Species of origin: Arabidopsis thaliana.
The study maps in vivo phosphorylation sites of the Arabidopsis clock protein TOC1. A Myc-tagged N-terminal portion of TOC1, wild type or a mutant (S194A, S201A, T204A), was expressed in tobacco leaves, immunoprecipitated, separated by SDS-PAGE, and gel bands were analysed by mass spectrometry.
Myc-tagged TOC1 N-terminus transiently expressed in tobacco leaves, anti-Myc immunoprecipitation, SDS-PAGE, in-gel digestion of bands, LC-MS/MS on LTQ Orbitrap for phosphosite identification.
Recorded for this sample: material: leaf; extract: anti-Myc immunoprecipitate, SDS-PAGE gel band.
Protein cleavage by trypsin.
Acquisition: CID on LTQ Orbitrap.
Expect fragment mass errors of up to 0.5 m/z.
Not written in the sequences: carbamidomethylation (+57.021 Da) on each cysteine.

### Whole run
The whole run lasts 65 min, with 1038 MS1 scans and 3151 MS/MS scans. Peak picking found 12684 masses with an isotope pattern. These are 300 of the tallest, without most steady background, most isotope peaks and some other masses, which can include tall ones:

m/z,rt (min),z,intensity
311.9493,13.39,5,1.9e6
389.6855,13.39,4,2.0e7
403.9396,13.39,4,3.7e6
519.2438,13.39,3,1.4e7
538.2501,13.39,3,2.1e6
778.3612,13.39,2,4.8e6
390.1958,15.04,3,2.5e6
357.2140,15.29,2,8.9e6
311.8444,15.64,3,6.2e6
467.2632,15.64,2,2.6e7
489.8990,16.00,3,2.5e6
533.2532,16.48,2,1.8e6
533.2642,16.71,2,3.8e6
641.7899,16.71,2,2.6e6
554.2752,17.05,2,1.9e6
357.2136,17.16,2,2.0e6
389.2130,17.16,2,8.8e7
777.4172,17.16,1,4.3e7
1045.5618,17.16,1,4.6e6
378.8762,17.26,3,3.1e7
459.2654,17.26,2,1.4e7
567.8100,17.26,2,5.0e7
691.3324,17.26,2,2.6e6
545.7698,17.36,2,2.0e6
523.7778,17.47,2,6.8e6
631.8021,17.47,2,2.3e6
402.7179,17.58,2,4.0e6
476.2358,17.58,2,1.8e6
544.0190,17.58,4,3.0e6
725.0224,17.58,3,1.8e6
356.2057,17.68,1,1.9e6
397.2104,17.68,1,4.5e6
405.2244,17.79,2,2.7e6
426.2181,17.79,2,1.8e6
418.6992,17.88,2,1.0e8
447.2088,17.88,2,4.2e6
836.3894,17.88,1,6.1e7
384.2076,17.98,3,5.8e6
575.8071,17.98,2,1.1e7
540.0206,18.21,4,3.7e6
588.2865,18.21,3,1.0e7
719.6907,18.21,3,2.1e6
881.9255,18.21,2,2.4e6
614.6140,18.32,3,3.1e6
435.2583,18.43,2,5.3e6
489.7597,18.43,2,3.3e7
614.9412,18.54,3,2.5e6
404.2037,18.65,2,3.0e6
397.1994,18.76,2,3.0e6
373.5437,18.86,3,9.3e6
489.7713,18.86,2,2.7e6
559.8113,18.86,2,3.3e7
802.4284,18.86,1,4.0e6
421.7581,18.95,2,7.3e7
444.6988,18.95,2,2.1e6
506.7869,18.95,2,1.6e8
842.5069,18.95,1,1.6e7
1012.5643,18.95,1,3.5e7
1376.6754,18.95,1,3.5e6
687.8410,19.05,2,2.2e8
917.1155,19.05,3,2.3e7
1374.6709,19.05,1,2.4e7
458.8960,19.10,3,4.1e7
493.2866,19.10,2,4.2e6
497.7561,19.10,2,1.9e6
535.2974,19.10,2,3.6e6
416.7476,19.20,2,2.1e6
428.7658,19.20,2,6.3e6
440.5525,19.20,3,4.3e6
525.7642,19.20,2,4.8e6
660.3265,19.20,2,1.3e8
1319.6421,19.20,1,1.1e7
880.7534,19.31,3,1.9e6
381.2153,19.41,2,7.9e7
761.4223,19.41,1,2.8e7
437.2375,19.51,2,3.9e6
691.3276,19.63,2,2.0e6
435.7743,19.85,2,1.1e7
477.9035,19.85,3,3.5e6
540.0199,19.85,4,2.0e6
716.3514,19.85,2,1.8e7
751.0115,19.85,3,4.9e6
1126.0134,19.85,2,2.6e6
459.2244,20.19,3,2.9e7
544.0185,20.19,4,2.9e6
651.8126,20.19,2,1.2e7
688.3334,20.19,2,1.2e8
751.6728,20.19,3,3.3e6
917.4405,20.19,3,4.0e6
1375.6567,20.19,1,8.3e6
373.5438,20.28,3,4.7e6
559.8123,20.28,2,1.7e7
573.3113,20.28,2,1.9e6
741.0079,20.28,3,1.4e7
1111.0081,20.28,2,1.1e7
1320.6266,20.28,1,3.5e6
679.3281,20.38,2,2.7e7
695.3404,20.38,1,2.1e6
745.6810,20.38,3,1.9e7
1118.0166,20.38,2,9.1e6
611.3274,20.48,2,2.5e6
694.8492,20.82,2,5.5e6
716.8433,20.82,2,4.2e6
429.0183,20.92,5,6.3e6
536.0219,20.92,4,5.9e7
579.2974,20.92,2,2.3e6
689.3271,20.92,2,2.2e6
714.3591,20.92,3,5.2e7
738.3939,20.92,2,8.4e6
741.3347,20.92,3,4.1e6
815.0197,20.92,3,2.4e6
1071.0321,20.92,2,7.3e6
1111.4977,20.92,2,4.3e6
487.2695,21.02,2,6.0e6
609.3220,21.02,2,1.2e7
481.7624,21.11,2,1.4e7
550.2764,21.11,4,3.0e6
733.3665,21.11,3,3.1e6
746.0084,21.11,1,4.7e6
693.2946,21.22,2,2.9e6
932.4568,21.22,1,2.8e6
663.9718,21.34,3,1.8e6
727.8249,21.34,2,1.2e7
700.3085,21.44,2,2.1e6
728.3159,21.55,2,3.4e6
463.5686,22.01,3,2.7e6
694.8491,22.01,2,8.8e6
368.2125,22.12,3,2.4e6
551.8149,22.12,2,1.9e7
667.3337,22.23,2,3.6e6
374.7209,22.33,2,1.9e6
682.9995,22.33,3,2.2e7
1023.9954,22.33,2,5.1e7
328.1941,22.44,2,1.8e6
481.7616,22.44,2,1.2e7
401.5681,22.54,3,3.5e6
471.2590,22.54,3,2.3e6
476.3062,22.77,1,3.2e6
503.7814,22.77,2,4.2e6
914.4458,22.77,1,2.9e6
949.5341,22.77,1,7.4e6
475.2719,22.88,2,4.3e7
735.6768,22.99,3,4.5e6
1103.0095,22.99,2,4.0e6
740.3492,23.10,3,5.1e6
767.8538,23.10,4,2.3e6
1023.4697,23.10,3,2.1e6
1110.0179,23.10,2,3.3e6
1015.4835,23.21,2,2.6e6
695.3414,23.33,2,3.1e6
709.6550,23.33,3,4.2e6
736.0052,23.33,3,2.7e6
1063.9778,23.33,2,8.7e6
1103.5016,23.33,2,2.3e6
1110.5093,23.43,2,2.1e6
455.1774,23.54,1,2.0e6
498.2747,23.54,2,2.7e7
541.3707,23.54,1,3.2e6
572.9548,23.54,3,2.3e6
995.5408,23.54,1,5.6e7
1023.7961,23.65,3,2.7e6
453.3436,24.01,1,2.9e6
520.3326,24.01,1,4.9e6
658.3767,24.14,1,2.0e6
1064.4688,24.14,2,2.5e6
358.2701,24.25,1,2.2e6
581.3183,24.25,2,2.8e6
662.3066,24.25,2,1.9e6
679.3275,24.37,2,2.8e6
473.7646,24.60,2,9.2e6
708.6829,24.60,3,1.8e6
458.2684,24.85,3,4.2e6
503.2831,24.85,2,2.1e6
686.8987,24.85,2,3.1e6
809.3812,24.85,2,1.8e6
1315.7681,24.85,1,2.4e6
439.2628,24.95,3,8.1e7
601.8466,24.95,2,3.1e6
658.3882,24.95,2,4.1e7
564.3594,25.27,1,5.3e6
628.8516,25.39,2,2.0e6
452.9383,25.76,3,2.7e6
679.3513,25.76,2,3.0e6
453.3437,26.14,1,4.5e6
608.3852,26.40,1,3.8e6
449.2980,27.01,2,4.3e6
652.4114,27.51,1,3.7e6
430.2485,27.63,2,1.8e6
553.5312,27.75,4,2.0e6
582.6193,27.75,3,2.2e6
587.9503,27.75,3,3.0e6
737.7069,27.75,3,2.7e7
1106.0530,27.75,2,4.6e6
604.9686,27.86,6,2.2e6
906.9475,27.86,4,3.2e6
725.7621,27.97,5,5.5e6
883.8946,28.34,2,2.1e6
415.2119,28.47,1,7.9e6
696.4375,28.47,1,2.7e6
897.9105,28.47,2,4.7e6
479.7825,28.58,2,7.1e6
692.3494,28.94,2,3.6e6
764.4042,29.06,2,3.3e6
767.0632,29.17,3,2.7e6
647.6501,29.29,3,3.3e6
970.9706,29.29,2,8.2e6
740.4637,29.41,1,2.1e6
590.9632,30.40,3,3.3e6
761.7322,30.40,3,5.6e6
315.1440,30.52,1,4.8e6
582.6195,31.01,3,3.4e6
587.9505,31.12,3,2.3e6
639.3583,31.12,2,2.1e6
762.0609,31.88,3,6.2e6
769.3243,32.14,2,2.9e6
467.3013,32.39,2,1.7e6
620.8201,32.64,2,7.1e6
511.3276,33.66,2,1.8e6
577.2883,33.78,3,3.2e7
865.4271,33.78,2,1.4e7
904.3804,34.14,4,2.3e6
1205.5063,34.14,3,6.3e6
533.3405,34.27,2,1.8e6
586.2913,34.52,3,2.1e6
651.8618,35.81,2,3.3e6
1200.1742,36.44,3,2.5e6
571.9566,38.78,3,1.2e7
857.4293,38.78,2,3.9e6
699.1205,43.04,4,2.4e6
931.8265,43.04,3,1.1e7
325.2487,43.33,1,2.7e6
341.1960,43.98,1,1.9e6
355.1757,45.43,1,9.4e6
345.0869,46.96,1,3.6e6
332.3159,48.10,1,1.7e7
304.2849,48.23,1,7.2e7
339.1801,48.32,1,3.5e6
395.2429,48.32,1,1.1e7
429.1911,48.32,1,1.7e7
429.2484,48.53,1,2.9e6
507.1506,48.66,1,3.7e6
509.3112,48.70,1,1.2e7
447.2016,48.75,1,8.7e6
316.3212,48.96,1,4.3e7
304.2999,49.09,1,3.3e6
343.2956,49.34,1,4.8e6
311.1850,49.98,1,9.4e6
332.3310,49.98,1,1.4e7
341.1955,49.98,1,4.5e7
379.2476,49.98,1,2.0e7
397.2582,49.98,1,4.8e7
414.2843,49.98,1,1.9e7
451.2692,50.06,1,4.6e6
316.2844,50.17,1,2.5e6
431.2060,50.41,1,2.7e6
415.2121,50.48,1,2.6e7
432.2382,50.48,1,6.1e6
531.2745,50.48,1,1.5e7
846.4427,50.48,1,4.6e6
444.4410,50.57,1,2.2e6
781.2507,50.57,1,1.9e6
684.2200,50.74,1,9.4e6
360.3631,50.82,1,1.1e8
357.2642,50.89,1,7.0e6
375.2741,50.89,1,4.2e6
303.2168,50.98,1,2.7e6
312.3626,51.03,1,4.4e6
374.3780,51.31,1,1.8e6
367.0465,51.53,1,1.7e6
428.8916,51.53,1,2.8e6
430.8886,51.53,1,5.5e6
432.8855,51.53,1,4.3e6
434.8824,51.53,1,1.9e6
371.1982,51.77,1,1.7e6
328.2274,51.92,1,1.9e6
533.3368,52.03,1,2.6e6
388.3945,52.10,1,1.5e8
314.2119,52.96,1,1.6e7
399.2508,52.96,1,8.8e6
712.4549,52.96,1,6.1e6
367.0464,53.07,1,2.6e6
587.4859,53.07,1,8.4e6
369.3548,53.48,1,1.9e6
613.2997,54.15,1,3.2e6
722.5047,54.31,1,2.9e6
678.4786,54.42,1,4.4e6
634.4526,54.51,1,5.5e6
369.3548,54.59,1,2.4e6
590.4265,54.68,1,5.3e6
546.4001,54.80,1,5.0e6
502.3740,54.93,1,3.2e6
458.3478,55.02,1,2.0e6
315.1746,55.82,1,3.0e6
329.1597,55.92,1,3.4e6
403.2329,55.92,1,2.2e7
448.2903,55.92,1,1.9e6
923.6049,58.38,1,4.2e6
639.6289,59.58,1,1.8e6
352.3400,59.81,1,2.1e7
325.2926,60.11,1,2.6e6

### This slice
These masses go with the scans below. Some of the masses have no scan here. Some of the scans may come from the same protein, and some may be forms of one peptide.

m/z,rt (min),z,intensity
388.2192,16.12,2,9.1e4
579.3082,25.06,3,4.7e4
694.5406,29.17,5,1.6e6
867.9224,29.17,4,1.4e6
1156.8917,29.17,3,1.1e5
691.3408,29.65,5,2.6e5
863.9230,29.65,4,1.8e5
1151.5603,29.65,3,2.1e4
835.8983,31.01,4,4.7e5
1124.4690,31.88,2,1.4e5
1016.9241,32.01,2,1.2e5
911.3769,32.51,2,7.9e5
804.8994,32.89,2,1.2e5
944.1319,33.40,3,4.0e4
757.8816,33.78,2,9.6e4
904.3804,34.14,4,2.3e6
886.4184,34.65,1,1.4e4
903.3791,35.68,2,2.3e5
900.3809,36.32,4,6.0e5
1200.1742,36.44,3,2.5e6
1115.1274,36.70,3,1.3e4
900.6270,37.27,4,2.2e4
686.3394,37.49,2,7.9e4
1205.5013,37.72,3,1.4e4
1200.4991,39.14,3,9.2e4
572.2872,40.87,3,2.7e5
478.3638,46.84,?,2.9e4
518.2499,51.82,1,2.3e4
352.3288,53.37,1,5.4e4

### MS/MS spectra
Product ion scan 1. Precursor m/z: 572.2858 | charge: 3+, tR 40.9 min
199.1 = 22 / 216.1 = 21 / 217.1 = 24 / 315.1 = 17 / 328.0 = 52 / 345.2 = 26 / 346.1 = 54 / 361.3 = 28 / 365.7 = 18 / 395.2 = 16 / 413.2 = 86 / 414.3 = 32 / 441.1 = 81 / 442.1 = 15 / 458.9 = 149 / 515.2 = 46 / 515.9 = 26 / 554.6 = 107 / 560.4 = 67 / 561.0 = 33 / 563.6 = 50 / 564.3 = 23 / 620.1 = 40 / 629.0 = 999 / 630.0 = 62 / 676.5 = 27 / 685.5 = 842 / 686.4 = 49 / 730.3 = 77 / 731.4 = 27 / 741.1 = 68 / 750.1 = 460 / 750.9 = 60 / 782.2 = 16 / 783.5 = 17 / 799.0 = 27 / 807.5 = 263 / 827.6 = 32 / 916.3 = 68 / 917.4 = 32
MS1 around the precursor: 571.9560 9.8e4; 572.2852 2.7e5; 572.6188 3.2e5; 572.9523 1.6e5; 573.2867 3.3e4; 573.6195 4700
Best hit: TN[Deamidated]ELLNLWTHMWR
Assignment confidence: very likely
Alternatives: TNELLN[Deamidated]LWTHMWR (long shot)
The site of the modification is ambiguous.
Source protein: Two-component response regulator-like APRR1 (APRR1, Q9LKL2)
Fragment assignments, assuming the first:
  199.1 b2-H2O
  217.1 b2
  328.0 b3-H2O
  346.1 b3
  361.3 y2
  441.1 b4-H2O
  442.1 b4-H2O isotope
  458.9 y6++
  515.2 y7++
  629.0 y9++ or y4
  685.5 y10++
  730.3 y5
  731.4 y5 isotope
  750.1 y11++
  807.5 y12++
  916.3 y6
  917.4 y6 isotope

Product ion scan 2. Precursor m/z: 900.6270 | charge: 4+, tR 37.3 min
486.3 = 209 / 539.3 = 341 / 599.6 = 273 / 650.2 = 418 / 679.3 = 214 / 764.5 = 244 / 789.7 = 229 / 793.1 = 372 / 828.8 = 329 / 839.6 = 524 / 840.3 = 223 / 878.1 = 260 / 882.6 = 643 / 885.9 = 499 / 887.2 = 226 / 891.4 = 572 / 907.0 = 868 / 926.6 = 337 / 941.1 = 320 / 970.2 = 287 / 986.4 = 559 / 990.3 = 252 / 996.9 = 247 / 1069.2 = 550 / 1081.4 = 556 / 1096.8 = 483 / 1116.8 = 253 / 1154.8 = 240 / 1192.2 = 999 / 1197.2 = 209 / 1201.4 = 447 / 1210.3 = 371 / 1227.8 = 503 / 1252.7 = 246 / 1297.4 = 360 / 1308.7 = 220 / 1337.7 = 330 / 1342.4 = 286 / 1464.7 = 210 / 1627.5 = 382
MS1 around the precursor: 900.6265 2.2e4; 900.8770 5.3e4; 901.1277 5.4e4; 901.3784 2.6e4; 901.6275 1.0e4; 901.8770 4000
Best hit: NMLSYDFDLVGSDQSDPNTNSTN[Deamidated]LFSDDTDDR
Assignment confidence: long shot
Alternatives: NMLSYDFDLVGSDQSDPN[Deamidated]TNSTNLFSDDTDDR (long shot); NMLSYDFDLVGSDQSDPNTN[Deamidated]STNLFSDDTDDR (long shot)
The site of the modification is ambiguous.
Source protein: Two-component response regulator-like APRR1 (APRR1, Q9LKL2), if the peptide is right
Fragment assignments, assuming the first:
  599.6 y10++ or b10++
  650.2 y11++
  907.0 y16++
  970.2 y8
  986.4 b8
  1081.4 b9-H2O
  1201.4 y22++ or b22++
  1342.4 b12

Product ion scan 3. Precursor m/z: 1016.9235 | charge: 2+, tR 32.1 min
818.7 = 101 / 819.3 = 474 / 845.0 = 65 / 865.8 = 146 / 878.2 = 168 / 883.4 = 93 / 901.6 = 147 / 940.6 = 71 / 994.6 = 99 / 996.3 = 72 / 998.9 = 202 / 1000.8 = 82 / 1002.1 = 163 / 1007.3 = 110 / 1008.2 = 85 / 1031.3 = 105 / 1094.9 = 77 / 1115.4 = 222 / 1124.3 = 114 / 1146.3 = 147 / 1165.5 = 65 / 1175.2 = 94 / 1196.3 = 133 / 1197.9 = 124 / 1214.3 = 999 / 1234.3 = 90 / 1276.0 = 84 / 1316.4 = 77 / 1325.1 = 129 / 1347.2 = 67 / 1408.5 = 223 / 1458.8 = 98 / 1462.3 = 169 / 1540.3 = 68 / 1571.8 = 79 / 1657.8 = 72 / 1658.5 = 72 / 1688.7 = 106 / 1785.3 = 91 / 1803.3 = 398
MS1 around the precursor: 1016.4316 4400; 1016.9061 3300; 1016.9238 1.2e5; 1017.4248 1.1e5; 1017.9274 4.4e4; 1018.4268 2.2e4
Best hit: NM[Oxidation]LSYDFDLVGSDQSDPN
Assignment confidence: near certain
Source protein: Two-component response regulator-like APRR1 (APRR1, Q9LKL2)
Fragment assignments:
  819.3 y8
  1002.1 b8
  1031.3 y10
  1115.4 b9
  1146.3 y11
  1196.3 b10-H2O
  1214.3 b10
  1408.5 y13
  1658.5 y15
  1688.7 b15
  1803.3 b16

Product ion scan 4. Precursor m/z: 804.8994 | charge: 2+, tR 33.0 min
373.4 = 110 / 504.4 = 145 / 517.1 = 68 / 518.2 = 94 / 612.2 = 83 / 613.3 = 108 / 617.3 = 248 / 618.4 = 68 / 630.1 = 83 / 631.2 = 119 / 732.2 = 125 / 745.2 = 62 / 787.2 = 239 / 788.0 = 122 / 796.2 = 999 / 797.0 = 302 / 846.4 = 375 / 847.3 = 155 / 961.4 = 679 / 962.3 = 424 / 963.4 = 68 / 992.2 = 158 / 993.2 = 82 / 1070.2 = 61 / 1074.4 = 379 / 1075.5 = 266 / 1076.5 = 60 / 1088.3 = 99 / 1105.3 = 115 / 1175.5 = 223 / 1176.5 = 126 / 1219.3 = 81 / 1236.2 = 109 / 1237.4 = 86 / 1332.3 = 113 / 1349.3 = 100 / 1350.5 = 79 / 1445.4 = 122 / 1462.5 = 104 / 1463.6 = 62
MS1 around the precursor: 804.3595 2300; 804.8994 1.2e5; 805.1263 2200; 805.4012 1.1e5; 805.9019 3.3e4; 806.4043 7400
Best hit: not identified

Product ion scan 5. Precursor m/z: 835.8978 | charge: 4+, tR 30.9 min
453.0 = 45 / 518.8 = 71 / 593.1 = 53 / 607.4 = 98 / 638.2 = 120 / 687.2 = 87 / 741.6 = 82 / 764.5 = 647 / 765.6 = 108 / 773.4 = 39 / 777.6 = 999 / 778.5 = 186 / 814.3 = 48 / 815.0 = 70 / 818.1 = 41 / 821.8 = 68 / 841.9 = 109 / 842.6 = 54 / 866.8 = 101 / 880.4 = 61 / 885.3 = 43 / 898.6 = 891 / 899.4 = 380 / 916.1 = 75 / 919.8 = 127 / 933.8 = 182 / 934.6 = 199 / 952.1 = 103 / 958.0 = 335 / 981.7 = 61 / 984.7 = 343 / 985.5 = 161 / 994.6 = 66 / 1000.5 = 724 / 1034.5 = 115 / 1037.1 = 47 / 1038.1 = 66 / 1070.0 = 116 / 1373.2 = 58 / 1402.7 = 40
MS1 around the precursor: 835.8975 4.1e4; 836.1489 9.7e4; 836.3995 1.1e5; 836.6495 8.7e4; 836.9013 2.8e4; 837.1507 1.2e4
Best hit: DGGLGADGTATSSLAVTAIEPPLDHLAGSHHEPM[Oxidation]
Assignment confidence: likely
Source protein: Two-component response regulator-like APRR1 (APRR1, Q9LKL2), if the peptide is right
Fragment assignments:
  764.5 b18-H2O++
  773.4 b18++
  777.6 y14++
  841.9 y15++
  866.8 y25+++
  898.6 y16++
  933.8 y17++ or b21-H2O++
  984.7 y18++
  994.6 y9
  1000.5 y30+++
  1034.5 y19++
  1038.1 y31+++
  1070.0 y20++ or y33-H2O+++

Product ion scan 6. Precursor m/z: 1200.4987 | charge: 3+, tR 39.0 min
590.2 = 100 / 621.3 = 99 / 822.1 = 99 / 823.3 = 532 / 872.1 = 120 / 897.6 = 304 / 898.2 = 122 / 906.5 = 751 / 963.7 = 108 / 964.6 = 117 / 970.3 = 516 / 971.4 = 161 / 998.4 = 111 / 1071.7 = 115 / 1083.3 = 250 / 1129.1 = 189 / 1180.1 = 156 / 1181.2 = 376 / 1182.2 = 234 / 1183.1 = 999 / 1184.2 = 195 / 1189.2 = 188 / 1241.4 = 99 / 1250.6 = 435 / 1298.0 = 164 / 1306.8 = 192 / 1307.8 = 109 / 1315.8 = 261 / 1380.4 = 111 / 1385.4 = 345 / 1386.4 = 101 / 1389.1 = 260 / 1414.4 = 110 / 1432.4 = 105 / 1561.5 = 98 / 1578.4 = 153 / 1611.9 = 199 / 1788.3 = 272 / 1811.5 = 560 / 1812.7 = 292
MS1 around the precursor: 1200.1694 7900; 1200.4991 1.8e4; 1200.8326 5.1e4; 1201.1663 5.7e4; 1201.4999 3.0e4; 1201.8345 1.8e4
Best hit: N[Deamidated]MLSYDFDLVGSDQSDPNTNSTNLFSDDTDDR
Assignment confidence: likely
Source protein: Two-component response regulator-like APRR1 (APRR1, Q9LKL2), if the peptide is right
Fragment assignments:
  621.3 y5
  823.3 y7
  872.1 b7
  906.5 y16++
  963.7 y17++
  970.3 y8
  971.4 y8 isotope
  998.4 y18-H2O++
  1071.7 y19++
  1083.3 y9
  1129.1 y20++
  1241.4 y23-H2O++
  1250.6 y23++
  1306.8 y24++ or b24-H2O++
  1315.8 b24++
  1385.4 y12
  1386.4 y12 isotope
  1389.1 b25++
  1432.4 b26++
  1811.5 y16
  1812.7 y16 isotope

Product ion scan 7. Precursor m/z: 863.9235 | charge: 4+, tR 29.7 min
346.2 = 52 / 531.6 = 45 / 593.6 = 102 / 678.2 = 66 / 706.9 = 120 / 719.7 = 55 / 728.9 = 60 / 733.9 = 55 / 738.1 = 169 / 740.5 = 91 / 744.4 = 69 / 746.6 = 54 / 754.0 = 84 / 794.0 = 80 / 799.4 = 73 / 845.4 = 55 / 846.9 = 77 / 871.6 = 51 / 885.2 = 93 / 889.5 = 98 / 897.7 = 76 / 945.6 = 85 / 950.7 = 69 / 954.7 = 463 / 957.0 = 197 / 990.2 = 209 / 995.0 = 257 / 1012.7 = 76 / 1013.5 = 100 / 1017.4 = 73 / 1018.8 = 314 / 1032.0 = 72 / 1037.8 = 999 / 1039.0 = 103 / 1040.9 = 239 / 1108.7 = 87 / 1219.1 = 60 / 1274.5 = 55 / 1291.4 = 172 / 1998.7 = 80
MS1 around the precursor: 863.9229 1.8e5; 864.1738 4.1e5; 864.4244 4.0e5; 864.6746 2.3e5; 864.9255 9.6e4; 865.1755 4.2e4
Best hit: DGGLGADGTATSSLAVTAIEPPLDHLAGSHHEPMK
Assignment confidence: very likely
Source protein: Two-component response regulator-like APRR1 (APRR1, Q9LKL2)
Fragment assignments:
  728.9 b17-H2O++
  738.1 b17++
  744.4 b9
  945.6 y17-H2O++
  954.7 y17++
  990.2 y18++
  995.0 y29+++
  1012.7 y30-H2O+++
  1018.8 y30+++
  1037.8 y31+++
  1040.9 y19++
  1274.5 b15

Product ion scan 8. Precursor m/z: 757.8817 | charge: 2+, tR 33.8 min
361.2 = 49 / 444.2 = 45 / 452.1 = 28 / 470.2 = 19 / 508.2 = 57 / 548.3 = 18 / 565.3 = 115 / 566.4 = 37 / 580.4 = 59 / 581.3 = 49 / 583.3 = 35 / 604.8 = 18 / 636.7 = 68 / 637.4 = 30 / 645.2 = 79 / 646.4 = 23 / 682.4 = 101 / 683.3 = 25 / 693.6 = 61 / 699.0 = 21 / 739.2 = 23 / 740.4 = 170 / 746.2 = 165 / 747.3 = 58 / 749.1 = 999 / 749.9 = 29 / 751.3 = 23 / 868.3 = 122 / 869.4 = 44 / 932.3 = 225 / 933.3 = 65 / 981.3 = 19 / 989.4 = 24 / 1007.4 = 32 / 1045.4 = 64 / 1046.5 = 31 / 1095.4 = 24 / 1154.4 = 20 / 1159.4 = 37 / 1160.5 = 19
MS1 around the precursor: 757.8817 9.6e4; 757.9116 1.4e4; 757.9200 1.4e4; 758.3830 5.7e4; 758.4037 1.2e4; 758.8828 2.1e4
Best hit: ELLNLWTHM[Oxidation]WR
Assignment confidence: near certain
Source protein: Two-component response regulator-like APRR1 (APRR1, Q9LKL2)
Fragment assignments:
  361.2 y2
  452.1 b4-H2O
  470.2 b4
  508.2 y3
  565.3 b5-H2O
  580.4 y8++
  583.3 b5
  636.7 y9++
  645.2 y4
  746.2 y5
  747.3 y5 isotope
  749.1 precursor-H2O++
  751.3 b6-H2O
  932.3 y6
  933.3 y6 isotope
  989.4 b8-H2O
  1007.4 b8
  1045.4 y7
  1046.5 y7 isotope
  1159.4 y8
  1160.5 y8 isotope

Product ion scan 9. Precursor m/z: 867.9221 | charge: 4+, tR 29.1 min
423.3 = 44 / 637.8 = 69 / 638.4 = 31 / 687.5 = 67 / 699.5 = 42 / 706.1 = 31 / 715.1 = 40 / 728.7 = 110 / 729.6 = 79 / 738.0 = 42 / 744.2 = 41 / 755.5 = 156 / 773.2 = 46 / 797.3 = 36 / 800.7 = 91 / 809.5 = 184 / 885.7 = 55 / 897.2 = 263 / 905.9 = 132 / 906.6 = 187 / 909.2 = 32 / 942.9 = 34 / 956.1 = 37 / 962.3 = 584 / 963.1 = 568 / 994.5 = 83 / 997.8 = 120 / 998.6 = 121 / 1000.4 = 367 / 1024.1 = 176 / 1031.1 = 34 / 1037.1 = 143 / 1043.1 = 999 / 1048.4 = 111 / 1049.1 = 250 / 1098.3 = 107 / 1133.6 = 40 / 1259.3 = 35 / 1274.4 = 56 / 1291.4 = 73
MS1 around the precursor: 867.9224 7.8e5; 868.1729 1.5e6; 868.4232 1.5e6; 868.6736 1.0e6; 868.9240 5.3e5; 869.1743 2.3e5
Compared with scan 7, this peptide measures about 15.99 Da heavier. The peaks in common include scan 7's b9, b15 and b17++. Shifted by that mass, divided by the ion's charge: that scan's y17++ to 962.3, y18++ to 997.8, y29+++ to 1000.4, y30+++ to 1024.1, y31+++ to 1043.1.
Best hit: DGGLGADGTATSSLAVTAIEPPLDHLAGSHHEPM[Oxidation]K
Assignment confidence: very likely
Source protein: Two-component response regulator-like APRR1 (APRR1, Q9LKL2)
Fragment assignments:
  699.5 y19+++
  738.0 b17++
  744.2 b9
  797.3 b10-H2O
  905.9 y16++
  909.2 y26+++
  962.3 y17++
  997.8 y18++
  1000.4 y29+++
  1024.1 y30+++
  1037.1 y31-H2O+++
  1043.1 y31+++
  1048.4 y19++ or b23++
  1098.3 y20++
  1133.6 y21++
  1274.4 b15

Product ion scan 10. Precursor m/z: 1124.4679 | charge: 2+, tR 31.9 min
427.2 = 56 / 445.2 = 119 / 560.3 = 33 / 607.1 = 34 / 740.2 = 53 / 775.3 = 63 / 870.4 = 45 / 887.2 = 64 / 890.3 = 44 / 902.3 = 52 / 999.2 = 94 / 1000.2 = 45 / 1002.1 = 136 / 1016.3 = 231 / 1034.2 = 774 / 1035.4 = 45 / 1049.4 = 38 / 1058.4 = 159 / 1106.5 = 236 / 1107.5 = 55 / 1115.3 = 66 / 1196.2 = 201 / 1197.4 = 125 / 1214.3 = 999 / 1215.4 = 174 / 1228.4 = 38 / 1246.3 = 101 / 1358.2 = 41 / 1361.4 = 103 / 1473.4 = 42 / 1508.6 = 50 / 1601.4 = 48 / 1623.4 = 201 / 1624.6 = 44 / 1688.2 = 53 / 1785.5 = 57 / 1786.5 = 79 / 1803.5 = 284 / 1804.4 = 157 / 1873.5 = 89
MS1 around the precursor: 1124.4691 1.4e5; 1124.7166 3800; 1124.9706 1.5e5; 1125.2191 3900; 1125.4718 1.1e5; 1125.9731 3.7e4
Compared with scan 3, the neutral mass is about 215.09 Da heavier. The peaks in common include scan 3's b8, b10 and b16. Shifted by that mass: scan 3's y8 to 1034.2 (y10 here), y10 to 1246.3 (y12 here), y11 to 1361.4 (y13 here), y13 to 1623.4 (y15 here), y15 to 1873.5 (y17 here).
Best hit: NM[Oxidation]LSYDFDLVGSDQSDPNTN
Assignment confidence: near certain
Source protein: Two-component response regulator-like APRR1 (APRR1, Q9LKL2)
Fragment assignments:
  445.2 y4 or b4-NH3
  607.1 b5-H2O
  740.2 b6
  775.3 y7
  887.2 b7
  890.3 y8
  1002.1 b8
  1034.2 y10
  1196.2 b10-H2O
  1214.3 b10
  1215.4 b10 isotope
  1228.4 y12-H2O
  1246.3 y12
  1361.4 y13
  1473.4 b13
  1508.6 y14
  1601.4 b14
  1623.4 y15
  1785.5 b16-H2O
  1803.5 b16
  1804.4 b16 isotope
  1873.5 y17

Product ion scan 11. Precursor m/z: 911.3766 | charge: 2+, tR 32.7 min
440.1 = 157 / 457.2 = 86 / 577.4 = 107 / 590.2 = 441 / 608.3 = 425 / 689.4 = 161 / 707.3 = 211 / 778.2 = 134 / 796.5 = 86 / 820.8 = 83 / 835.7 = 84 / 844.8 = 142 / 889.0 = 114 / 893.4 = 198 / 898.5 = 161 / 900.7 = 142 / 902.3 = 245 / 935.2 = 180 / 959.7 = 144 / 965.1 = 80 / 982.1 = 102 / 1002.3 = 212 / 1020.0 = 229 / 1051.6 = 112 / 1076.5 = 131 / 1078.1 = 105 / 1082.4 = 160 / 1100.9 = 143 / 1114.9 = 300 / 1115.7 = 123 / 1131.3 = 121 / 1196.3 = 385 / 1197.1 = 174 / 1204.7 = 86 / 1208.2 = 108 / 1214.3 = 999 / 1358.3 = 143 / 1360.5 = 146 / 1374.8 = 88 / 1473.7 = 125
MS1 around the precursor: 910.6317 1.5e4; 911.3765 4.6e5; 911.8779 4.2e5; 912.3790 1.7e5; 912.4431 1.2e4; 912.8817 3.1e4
Compared with scan 3, this peptide measures about 211.09 Da lighter. Shared peaks include that scan's b8 and b10. Moved by the same mass: scan 3's y8 to 608.3 (y6 here), y11 to 935.2 (y9 here).
Best hit: NM[Oxidation]LSYDFDLVGSDQSD
Assignment confidence: near certain
Source protein: Two-component response regulator-like APRR1 (APRR1, Q9LKL2)
Fragment assignments:
  608.3 y6
  707.3 y7
  902.3 precursor-H2O++
  935.2 y9
  1002.3 b8
  1082.4 y10
  1196.3 b10-H2O
  1214.3 b10
  1360.5 y12
  1473.7 b13

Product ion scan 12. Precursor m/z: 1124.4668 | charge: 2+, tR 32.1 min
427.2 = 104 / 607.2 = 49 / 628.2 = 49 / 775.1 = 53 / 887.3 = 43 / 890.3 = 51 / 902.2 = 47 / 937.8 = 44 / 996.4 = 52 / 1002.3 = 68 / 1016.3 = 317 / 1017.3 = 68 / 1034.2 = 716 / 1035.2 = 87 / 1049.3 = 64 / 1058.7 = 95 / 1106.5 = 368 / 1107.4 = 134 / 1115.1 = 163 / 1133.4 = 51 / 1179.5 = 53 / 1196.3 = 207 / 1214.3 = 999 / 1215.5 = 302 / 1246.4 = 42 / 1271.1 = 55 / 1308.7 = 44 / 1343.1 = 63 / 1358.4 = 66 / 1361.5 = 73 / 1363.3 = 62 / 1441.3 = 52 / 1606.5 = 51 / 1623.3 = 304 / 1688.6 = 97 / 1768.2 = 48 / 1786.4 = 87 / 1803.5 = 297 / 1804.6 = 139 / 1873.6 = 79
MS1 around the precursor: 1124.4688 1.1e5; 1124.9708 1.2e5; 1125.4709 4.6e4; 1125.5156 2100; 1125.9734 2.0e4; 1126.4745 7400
Same precursor as scan 10 and at about the same time. Shared peaks include scan 10's b16, y7, y8, y10, y12, y13, y15 and y17.
Best hit: NM[Oxidation]LSYDFDLVGSDQSDPNTN
Assignment confidence: near certain
Source protein: Two-component response regulator-like APRR1 (APRR1, Q9LKL2)
Fragment assignments:
  607.2 b5-H2O
  775.1 y7
  887.3 b7
  890.3 y8
  1002.3 b8
  1034.2 y10
  1035.2 y10 isotope
  1133.4 y11
  1196.3 b10-H2O
  1214.3 b10
  1215.5 b10 isotope
  1246.4 y12
  1358.4 b12
  1361.5 y13
  1606.5 y15-NH3
  1623.3 y15
  1688.6 b15
  1786.4 y16
  1803.5 b16
  1804.6 b16 isotope
  1873.6 y17

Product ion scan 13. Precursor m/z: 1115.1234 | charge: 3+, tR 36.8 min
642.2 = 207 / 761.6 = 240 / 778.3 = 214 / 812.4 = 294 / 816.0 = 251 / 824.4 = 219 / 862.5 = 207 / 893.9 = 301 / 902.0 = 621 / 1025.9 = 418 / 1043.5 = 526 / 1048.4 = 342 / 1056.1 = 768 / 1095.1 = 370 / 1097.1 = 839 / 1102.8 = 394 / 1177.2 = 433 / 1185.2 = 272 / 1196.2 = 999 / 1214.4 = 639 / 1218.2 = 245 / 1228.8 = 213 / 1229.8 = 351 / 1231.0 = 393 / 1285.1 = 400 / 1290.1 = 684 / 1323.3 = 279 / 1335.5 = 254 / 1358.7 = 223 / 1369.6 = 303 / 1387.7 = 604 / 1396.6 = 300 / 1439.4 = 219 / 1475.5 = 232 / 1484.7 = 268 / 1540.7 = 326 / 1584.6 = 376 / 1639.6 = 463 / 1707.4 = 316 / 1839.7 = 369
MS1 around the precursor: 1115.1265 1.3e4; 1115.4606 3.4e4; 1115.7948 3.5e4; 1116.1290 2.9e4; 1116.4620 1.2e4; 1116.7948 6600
Best hit: NM[Oxidation]LSYDFDLVGSDQSDPNTNSTNLFSDDTD
Assignment confidence: toss-up
Source protein: Two-component response regulator-like APRR1 (APRR1, Q9LKL2), if the peptide is right
Fragment assignments:
  812.4 y7
  1214.4 b10
  1323.3 b24++
  1358.7 b12
  1387.7 b25-H2O++
  1396.6 b25++
  1540.7 y14

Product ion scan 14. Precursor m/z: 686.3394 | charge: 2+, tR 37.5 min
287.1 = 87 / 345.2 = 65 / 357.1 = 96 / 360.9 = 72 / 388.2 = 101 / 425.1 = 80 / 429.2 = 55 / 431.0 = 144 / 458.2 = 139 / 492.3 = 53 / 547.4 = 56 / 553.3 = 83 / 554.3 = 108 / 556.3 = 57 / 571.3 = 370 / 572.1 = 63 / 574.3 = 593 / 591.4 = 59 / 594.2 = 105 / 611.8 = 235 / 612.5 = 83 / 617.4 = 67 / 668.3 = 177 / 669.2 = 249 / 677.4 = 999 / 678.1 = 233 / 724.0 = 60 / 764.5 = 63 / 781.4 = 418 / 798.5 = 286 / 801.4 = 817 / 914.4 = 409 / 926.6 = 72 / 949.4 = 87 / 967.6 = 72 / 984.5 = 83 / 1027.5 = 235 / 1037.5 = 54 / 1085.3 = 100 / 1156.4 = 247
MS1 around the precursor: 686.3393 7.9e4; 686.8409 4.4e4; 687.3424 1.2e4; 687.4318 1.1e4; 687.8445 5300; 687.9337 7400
Best hit: TNELLNLWTHM
Assignment confidence: near certain
Source protein: Two-component response regulator-like APRR1 (APRR1, Q9LKL2)
Fragment assignments:
  287.1 y2
  345.2 b3
  388.2 y3
  458.2 b4
  553.3 b5-H2O
  554.3 b5-NH3
  556.3 y4-H2O
  571.3 b5
  572.1 b5 isotope
  574.3 y4
  611.8 b10++
  668.3 b6-NH3
  669.2 y5-H2O
  677.4 precursor-H2O++
  678.1 precursor-NH3++
  781.4 b7-NH3
  798.5 b7
  801.4 y6
  914.4 y7
  967.6 b8-NH3
  984.5 b8
  1027.5 y8
  1156.4 y9

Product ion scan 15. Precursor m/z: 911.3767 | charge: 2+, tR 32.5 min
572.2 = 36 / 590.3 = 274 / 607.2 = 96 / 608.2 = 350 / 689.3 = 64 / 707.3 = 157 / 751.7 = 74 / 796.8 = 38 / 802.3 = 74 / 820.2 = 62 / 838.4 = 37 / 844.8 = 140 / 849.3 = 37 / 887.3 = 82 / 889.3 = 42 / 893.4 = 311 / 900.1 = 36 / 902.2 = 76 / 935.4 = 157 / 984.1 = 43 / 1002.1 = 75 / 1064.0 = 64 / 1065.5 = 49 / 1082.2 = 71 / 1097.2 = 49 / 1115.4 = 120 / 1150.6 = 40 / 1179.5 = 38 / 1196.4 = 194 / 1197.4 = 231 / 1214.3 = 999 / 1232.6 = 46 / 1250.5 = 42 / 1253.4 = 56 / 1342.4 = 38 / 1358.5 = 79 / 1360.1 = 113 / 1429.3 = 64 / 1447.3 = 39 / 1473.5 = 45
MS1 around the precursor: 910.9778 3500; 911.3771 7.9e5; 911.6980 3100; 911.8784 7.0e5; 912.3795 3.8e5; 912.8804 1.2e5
Same precursor as scan 11 and at about the same time. Shared peaks include scan 11's b8, b10, b13, y6, y7 and y9.
Best hit: NM[Oxidation]LSYDFDLVGSDQSD
Assignment confidence: near certain
Source protein: Two-component response regulator-like APRR1 (APRR1, Q9LKL2)
Fragment assignments:
  607.2 b5-H2O
  608.2 y6
  689.3 y7-H2O
  707.3 y7
  802.3 y8-H2O
  820.2 y8
  887.3 b7
  935.4 y9
  1002.1 b8
  1065.5 y10-NH3
  1097.2 b9-H2O
  1115.4 b9
  1179.5 y11-H2O
  1196.4 b10-H2O
  1197.4 y11
  1214.3 b10
  1253.4 b11-H2O
  1342.4 y12-H2O
  1358.5 b12
  1447.3 y13
  1473.5 b13

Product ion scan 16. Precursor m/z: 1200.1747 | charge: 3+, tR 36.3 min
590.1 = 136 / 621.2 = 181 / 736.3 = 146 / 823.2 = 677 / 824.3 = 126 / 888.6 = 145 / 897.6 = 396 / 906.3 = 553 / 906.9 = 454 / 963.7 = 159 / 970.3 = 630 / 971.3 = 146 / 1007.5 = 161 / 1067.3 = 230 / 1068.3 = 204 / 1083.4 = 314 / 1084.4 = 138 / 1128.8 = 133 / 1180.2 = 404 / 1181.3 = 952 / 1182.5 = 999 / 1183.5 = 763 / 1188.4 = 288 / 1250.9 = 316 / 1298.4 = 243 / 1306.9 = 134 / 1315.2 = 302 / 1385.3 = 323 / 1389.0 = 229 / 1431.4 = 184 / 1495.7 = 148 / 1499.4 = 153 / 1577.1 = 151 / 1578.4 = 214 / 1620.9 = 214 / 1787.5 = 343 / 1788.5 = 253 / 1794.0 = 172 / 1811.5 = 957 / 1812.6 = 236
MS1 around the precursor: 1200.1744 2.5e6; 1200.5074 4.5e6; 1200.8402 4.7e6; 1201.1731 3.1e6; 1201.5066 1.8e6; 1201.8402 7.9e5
Best hit: NMLSYDFDLVGSDQSDPNTNSTNLFSDDTDDR
Assignment confidence: near certain
Source protein: Two-component response regulator-like APRR1 (APRR1, Q9LKL2)
Fragment assignments:
  621.2 y5
  736.3 y6
  823.2 y7
  824.3 y7 isotope
  906.3 y16++
  963.7 y17++
  970.3 y8
  971.3 y8 isotope
  1007.5 y18++
  1083.4 y9
  1084.4 y9 isotope
  1128.8 y20++
  1181.3 b10-NH3
  1250.9 y23++
  1298.4 y11
  1306.9 y24++
  1315.2 b24++
  1385.3 y12
  1389.0 b25++
  1495.7 y27++
  1499.4 y13
  1577.1 y28++
  1620.9 y29++
  1787.5 b16
  1788.5 b16 isotope
  1811.5 y16
  1812.6 y16 isotope

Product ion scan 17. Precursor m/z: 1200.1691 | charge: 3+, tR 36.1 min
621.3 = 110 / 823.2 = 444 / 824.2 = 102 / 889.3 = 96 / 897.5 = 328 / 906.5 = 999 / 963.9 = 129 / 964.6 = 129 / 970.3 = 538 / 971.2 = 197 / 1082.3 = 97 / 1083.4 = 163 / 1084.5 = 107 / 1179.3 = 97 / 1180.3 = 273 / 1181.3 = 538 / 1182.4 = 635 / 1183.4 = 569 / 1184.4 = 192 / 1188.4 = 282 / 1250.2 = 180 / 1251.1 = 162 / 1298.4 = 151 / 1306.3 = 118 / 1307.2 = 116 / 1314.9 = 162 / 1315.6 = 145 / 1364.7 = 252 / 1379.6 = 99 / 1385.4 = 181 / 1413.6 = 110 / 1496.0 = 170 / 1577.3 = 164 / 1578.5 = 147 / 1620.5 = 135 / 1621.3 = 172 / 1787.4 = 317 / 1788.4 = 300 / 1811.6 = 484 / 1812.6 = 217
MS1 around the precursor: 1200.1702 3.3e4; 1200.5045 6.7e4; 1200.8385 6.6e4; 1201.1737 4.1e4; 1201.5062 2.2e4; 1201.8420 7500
Same precursor as scan 16 and at about the same time. Shared peaks include that scan's y11, y12, y16, y16++, y17++, y27++, y28++ and y29++.
Best hit: NMLSYDFDLVGSDQSDPNTNSTNLFSDDTDDR
Assignment confidence: very likely
Source protein: Two-component response regulator-like APRR1 (APRR1, Q9LKL2)
Fragment assignments:
  621.3 y5
  823.2 y7
  824.2 y7 isotope
  906.5 y16++
  963.9 y17++
  970.3 y8
  971.2 y8 isotope
  1082.3 b9-NH3
  1083.4 y9
  1084.5 y9 isotope
  1179.3 y10-H2O
  1180.3 y10-NH3 or b10-H2O
  1298.4 y11
  1314.9 b24++
  1364.7 y25++
  1379.6 b25-H2O++
  1385.4 y12
  1496.0 y27++
  1577.3 y28++
  1620.5 y29++
  1811.6 y16
  1812.6 y16 isotope

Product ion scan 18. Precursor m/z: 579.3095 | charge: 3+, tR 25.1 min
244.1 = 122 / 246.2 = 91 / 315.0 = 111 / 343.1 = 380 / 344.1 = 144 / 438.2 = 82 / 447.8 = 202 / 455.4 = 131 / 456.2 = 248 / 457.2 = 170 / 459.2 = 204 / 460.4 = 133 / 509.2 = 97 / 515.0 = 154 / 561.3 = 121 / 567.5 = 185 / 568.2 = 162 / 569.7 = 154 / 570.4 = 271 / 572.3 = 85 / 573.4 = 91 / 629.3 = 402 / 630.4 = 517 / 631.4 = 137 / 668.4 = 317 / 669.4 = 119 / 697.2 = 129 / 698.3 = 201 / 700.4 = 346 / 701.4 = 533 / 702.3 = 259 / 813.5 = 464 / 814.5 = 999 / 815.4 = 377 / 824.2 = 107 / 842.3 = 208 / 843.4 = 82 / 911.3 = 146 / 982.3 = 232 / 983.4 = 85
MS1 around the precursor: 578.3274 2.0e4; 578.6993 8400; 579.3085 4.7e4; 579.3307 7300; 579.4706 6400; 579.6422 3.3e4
Best hit: RQAVVNPENTFFSVK
Assignment confidence: toss-up
Fragment assignments:
  246.2 y2
  438.2 b4-NH3
  447.8 b8++
  455.4 b4
  573.4 precursor-H2O+++
  668.4 b6
  669.4 b6 isotope
  842.3 y7
  843.4 y7 isotope

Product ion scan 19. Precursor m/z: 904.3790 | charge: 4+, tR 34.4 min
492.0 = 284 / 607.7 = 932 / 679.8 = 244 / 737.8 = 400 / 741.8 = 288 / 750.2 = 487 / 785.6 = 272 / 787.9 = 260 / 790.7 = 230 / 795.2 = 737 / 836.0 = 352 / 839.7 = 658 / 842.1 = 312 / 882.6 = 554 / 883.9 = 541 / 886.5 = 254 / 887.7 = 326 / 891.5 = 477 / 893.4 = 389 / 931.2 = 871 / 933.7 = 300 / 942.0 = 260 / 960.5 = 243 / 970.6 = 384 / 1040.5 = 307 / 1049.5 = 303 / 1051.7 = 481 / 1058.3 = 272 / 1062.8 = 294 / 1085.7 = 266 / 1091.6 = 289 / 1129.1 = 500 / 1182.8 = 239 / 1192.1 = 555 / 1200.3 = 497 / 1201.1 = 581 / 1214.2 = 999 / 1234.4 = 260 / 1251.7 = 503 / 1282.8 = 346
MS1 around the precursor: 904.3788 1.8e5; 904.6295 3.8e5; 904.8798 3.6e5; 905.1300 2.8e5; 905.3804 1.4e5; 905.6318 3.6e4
Best hit: NM[Oxidation]LSYDFDLVGSDQSDPNTNSTNLFSDDTDDR
Assignment confidence: toss-up
Source protein: Two-component response regulator-like APRR1 (APRR1, Q9LKL2), if the peptide is right
Fragment assignments:
  887.7 b7
  942.0 b17-H2O++
  970.6 y8
  1062.8 y19-H2O++
  1129.1 y20++
  1201.1 y22++

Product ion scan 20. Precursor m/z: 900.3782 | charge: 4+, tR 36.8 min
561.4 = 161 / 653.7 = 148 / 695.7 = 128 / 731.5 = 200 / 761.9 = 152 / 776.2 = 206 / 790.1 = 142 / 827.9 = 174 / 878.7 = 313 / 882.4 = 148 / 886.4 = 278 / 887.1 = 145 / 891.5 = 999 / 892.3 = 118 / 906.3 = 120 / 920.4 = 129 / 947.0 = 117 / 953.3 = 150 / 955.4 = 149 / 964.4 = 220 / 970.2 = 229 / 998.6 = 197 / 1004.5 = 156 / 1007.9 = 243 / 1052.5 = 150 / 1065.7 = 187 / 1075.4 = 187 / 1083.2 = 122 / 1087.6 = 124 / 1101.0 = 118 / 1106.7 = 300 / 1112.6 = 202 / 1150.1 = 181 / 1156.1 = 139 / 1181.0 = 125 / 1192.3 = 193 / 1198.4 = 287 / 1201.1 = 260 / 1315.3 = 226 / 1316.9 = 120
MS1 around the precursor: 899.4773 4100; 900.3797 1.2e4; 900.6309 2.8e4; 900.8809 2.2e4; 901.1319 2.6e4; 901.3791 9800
The same neutral mass as scan 17, at another charge. Recurring here: that scan's b24++, y8, y16++ and y17++.
Best hit: NMLSYDFDLVGSDQSDPNTNSTNLFSDDTDDR
Assignment confidence: toss-up
Source protein: Two-component response regulator-like APRR1 (APRR1, Q9LKL2), if the peptide is right
Fragment assignments:
  906.3 y16++
  953.3 y8-NH3
  964.4 y17++
  970.2 y8
  1007.9 y18++
  1198.4 b10
  1201.1 y22++
  1315.3 b24++

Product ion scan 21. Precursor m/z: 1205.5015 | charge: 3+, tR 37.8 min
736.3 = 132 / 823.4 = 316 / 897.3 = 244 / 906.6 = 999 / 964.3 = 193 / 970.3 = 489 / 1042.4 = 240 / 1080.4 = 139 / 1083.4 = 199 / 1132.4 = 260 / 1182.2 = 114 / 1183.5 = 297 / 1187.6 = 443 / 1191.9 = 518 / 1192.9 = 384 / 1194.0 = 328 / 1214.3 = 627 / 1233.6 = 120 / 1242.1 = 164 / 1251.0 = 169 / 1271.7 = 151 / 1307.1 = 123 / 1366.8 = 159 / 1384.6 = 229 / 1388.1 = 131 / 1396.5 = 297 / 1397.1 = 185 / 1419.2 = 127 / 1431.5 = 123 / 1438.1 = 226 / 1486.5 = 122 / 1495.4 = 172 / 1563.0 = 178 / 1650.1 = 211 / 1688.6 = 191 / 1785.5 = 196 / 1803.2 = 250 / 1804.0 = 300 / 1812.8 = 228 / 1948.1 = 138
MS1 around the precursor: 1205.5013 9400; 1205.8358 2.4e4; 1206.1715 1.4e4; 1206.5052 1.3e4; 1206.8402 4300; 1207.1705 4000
Against scan 16, the neutral mass is about 15.98 Da heavier. Shared peaks include scan 16's y6, y7, y8, y9, y16++, y24++ and y27++.
Best hit: NM[Oxidation]LSYDFDLVGSDQSDPNTNSTNLFSDDTDDR
Assignment confidence: very likely
Source protein: Two-component response regulator-like APRR1 (APRR1, Q9LKL2)
Fragment assignments:
  736.3 y6
  823.4 y7
  897.3 y16-H2O++
  906.6 y16++
  964.3 y17++
  970.3 y8
  1083.4 y9
  1191.9 y22-H2O++
  1214.3 b10
  1271.7 b11
  1307.1 y24++
  1396.5 b25++
  1438.1 y26++
  1495.4 y27++
  1688.6 b15

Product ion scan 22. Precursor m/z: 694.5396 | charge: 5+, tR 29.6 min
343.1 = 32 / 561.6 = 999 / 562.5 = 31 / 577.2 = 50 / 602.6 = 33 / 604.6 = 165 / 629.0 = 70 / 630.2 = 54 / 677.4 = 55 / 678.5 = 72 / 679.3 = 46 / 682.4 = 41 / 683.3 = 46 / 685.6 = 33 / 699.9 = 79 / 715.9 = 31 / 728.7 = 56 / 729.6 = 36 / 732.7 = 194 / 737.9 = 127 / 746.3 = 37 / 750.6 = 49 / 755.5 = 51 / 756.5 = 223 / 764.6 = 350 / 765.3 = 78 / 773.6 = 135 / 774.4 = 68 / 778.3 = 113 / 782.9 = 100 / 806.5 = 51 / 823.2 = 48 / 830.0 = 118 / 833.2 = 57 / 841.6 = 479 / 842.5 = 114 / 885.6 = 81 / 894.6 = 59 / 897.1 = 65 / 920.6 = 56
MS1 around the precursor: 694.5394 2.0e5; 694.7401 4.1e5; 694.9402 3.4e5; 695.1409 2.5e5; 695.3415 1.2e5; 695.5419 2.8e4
Best hit: DGGLGADGTATSSLAVTAIEPPLDHLAGSHHEPM[Oxidation]K
Assignment confidence: likely
Source protein: Two-component response regulator-like APRR1 (APRR1, Q9LKL2), if the peptide is right
Fragment assignments:
  343.1 b4
  732.7 y20+++
  737.9 b17++
  756.5 y21+++
  764.6 b18-H2O++
  773.6 b18++
  830.0 b19++
  841.6 y15++
  885.6 b20-H2O++ or y25+++
  894.6 b20++

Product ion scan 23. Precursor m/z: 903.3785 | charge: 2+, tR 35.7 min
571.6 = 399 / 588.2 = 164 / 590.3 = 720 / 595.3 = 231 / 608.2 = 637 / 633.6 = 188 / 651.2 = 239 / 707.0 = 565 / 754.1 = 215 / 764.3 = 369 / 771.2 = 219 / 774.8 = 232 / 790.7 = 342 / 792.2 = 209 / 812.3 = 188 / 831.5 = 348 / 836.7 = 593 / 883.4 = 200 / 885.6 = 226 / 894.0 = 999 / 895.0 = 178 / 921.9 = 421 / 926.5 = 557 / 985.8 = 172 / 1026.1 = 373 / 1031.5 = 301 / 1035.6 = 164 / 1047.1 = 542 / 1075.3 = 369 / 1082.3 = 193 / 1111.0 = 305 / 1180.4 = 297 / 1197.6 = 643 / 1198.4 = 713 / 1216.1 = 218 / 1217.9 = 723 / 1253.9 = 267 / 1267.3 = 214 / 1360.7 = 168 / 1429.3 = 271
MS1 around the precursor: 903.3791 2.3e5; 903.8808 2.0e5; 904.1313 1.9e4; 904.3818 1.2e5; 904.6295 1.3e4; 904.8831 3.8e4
Compared with scan 11, the neutral mass is about 16.00 Da lighter. Shared peaks include scan 11's y6, y7, y10 and y12. Moved by the same mass: scan 11's b10 to 1198.4.
Best hit: NMLSYDFDLVGSDQSD
Assignment confidence: likely
Source protein: Two-component response regulator-like APRR1 (APRR1, Q9LKL2), if the peptide is right
Fragment assignments:
  608.2 y6
  707.0 y7
  894.0 precursor-H2O++
  1082.3 y10
  1180.4 b10-H2O or y11-NH3
  1197.6 y11
  1198.4 b10
  1360.7 y12

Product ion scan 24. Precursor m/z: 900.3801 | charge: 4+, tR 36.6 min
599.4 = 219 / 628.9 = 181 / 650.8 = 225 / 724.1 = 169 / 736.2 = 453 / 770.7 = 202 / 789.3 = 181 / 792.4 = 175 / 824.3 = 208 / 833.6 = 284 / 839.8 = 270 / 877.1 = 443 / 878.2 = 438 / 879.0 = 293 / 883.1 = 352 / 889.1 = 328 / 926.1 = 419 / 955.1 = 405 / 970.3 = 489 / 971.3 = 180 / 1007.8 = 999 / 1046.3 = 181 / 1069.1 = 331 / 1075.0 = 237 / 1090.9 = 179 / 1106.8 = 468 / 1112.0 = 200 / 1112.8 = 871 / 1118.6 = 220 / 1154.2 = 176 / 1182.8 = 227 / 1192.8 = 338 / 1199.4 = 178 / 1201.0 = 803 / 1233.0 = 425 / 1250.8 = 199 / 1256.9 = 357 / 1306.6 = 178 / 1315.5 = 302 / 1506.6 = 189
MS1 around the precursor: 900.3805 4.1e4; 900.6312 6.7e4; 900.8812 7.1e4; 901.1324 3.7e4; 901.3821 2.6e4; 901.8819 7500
The same neutral mass as scan 16, in a different charge state and at about the same time. Recurring here: scan 16's b24++, y6, y8, y18++ and y23++.
Best hit: NMLSYDFDLVGSDQSDPNTNSTNLFSDDTDDR
Assignment confidence: very likely
Source protein: Two-component response regulator-like APRR1 (APRR1, Q9LKL2)
Fragment assignments:
  599.4 y10++
  724.1 b6
  736.2 y6
  970.3 y8
  971.3 y8 isotope
  1007.8 y18++
  1192.8 b22-H2O++
  1201.0 y22++
  1250.8 y23++
  1315.5 b24++

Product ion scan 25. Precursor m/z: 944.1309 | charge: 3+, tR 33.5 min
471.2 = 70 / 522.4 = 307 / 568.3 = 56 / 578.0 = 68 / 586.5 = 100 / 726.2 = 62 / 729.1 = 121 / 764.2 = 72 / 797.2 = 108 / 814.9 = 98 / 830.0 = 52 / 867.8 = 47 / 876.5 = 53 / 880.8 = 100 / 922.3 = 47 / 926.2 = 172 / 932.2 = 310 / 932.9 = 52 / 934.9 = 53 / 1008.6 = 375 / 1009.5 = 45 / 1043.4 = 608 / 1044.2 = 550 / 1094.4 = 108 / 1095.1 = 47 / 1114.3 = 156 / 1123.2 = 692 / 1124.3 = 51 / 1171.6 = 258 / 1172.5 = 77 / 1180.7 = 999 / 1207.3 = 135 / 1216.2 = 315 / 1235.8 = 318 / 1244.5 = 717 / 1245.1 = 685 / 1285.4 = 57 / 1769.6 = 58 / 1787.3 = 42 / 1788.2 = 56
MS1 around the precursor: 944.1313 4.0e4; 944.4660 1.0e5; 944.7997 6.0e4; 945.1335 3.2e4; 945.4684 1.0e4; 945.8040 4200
Best hit: DGGLGADGTATSSLAVTAIEPPLDHLAGSH
Assignment confidence: very likely
Source protein: Two-component response regulator-like APRR1 (APRR1, Q9LKL2)
Fragment assignments:
  471.2 b6
  522.4 y10++
  568.3 b7-H2O
  586.5 y11++ or b7
  726.2 b9-H2O
  729.1 b17-H2O++ or y14++
  797.2 b10-H2O
  814.9 y16++
  867.8 y27+++
  880.8 y28-H2O+++
  1008.6 y20++
  1043.4 y10
  1094.4 y22++
  1114.3 y23-H2O++
  1123.2 y23++
  1171.6 y24-H2O++
  1180.7 y24++
  1207.3 y25-H2O++
  1216.2 y25++
  1235.8 y26-H2O++
  1244.5 y26++

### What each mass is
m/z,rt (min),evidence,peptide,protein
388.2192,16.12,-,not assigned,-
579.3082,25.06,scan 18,RQAVVNPENTFFSVK (only a guess),-
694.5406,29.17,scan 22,DGGLGADGTATSSLAVTAIEPPLDHLAGSHHEPM[Oxidation]K (uncertain),"APRR1, if the peptide is right"
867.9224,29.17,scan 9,DGGLGADGTATSSLAVTAIEPPLDHLAGSHHEPM[Oxidation]K,APRR1
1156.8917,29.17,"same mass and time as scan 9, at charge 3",DGGLGADGTATSSLAVTAIEPPLDHLAGSHHEPM[Oxidation]K,APRR1
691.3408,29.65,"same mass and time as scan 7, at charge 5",DGGLGADGTATSSLAVTAIEPPLDHLAGSHHEPMK,APRR1
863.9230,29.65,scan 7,DGGLGADGTATSSLAVTAIEPPLDHLAGSHHEPMK,APRR1
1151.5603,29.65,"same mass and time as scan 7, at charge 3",DGGLGADGTATSSLAVTAIEPPLDHLAGSHHEPMK,APRR1
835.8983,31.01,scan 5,DGGLGADGTATSSLAVTAIEPPLDHLAGSHHEPM[Oxidation] (uncertain),"APRR1, if the peptide is right"
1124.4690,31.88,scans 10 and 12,NM[Oxidation]LSYDFDLVGSDQSDPNTN,APRR1
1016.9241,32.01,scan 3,NM[Oxidation]LSYDFDLVGSDQSDPN,APRR1
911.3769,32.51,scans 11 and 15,NM[Oxidation]LSYDFDLVGSDQSD,APRR1
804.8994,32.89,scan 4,not assigned,-
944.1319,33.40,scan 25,DGGLGADGTATSSLAVTAIEPPLDHLAGSH,APRR1
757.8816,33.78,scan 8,ELLNLWTHM[Oxidation]WR,APRR1
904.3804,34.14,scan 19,NM[Oxidation]LSYDFDLVGSDQSDPNTNSTNLFSDDTDDR (uncertain),"APRR1, if the peptide is right"
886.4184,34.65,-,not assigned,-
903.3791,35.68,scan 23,NMLSYDFDLVGSDQSD (uncertain),"APRR1, if the peptide is right"
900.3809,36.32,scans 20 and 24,NMLSYDFDLVGSDQSDPNTNSTNLFSDDTDDR,APRR1
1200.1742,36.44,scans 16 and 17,NMLSYDFDLVGSDQSDPNTNSTNLFSDDTDDR,APRR1
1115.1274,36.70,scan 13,NM[Oxidation]LSYDFDLVGSDQSDPNTNSTNLFSDDTD (uncertain),"APRR1, if the peptide is right"
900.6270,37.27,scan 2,NMLSYDFDLVGSDQSDPNTNSTN[Deamidated]LFSDDTDDR (only a guess),"APRR1, if the peptide is right"
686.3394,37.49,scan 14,TNELLNLWTHM,APRR1
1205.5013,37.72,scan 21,NM[Oxidation]LSYDFDLVGSDQSDPNTNSTNLFSDDTDDR,APRR1
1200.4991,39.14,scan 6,N[Deamidated]MLSYDFDLVGSDQSDPNTNSTNLFSDDTDDR (uncertain),"APRR1, if the peptide is right"
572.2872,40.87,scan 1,TN[Deamidated]ELLNLWTHMWR (site uncertain),APRR1
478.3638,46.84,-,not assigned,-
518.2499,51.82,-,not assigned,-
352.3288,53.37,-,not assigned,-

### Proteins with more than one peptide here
- Scans 1, 3, 7, 8, 9, 10, 11, 12, 14, 15, 16, 17, 21, 24 and 25: 9 peptides of Two-component response regulator-like APRR1 (APRR1, Q9LKL2). These scans cover residues 127-139, 150-181 and 211-245 of its 618 residues. Scans 2, 5, 6, 13, 19, 20, 22 and 23 may belong here too.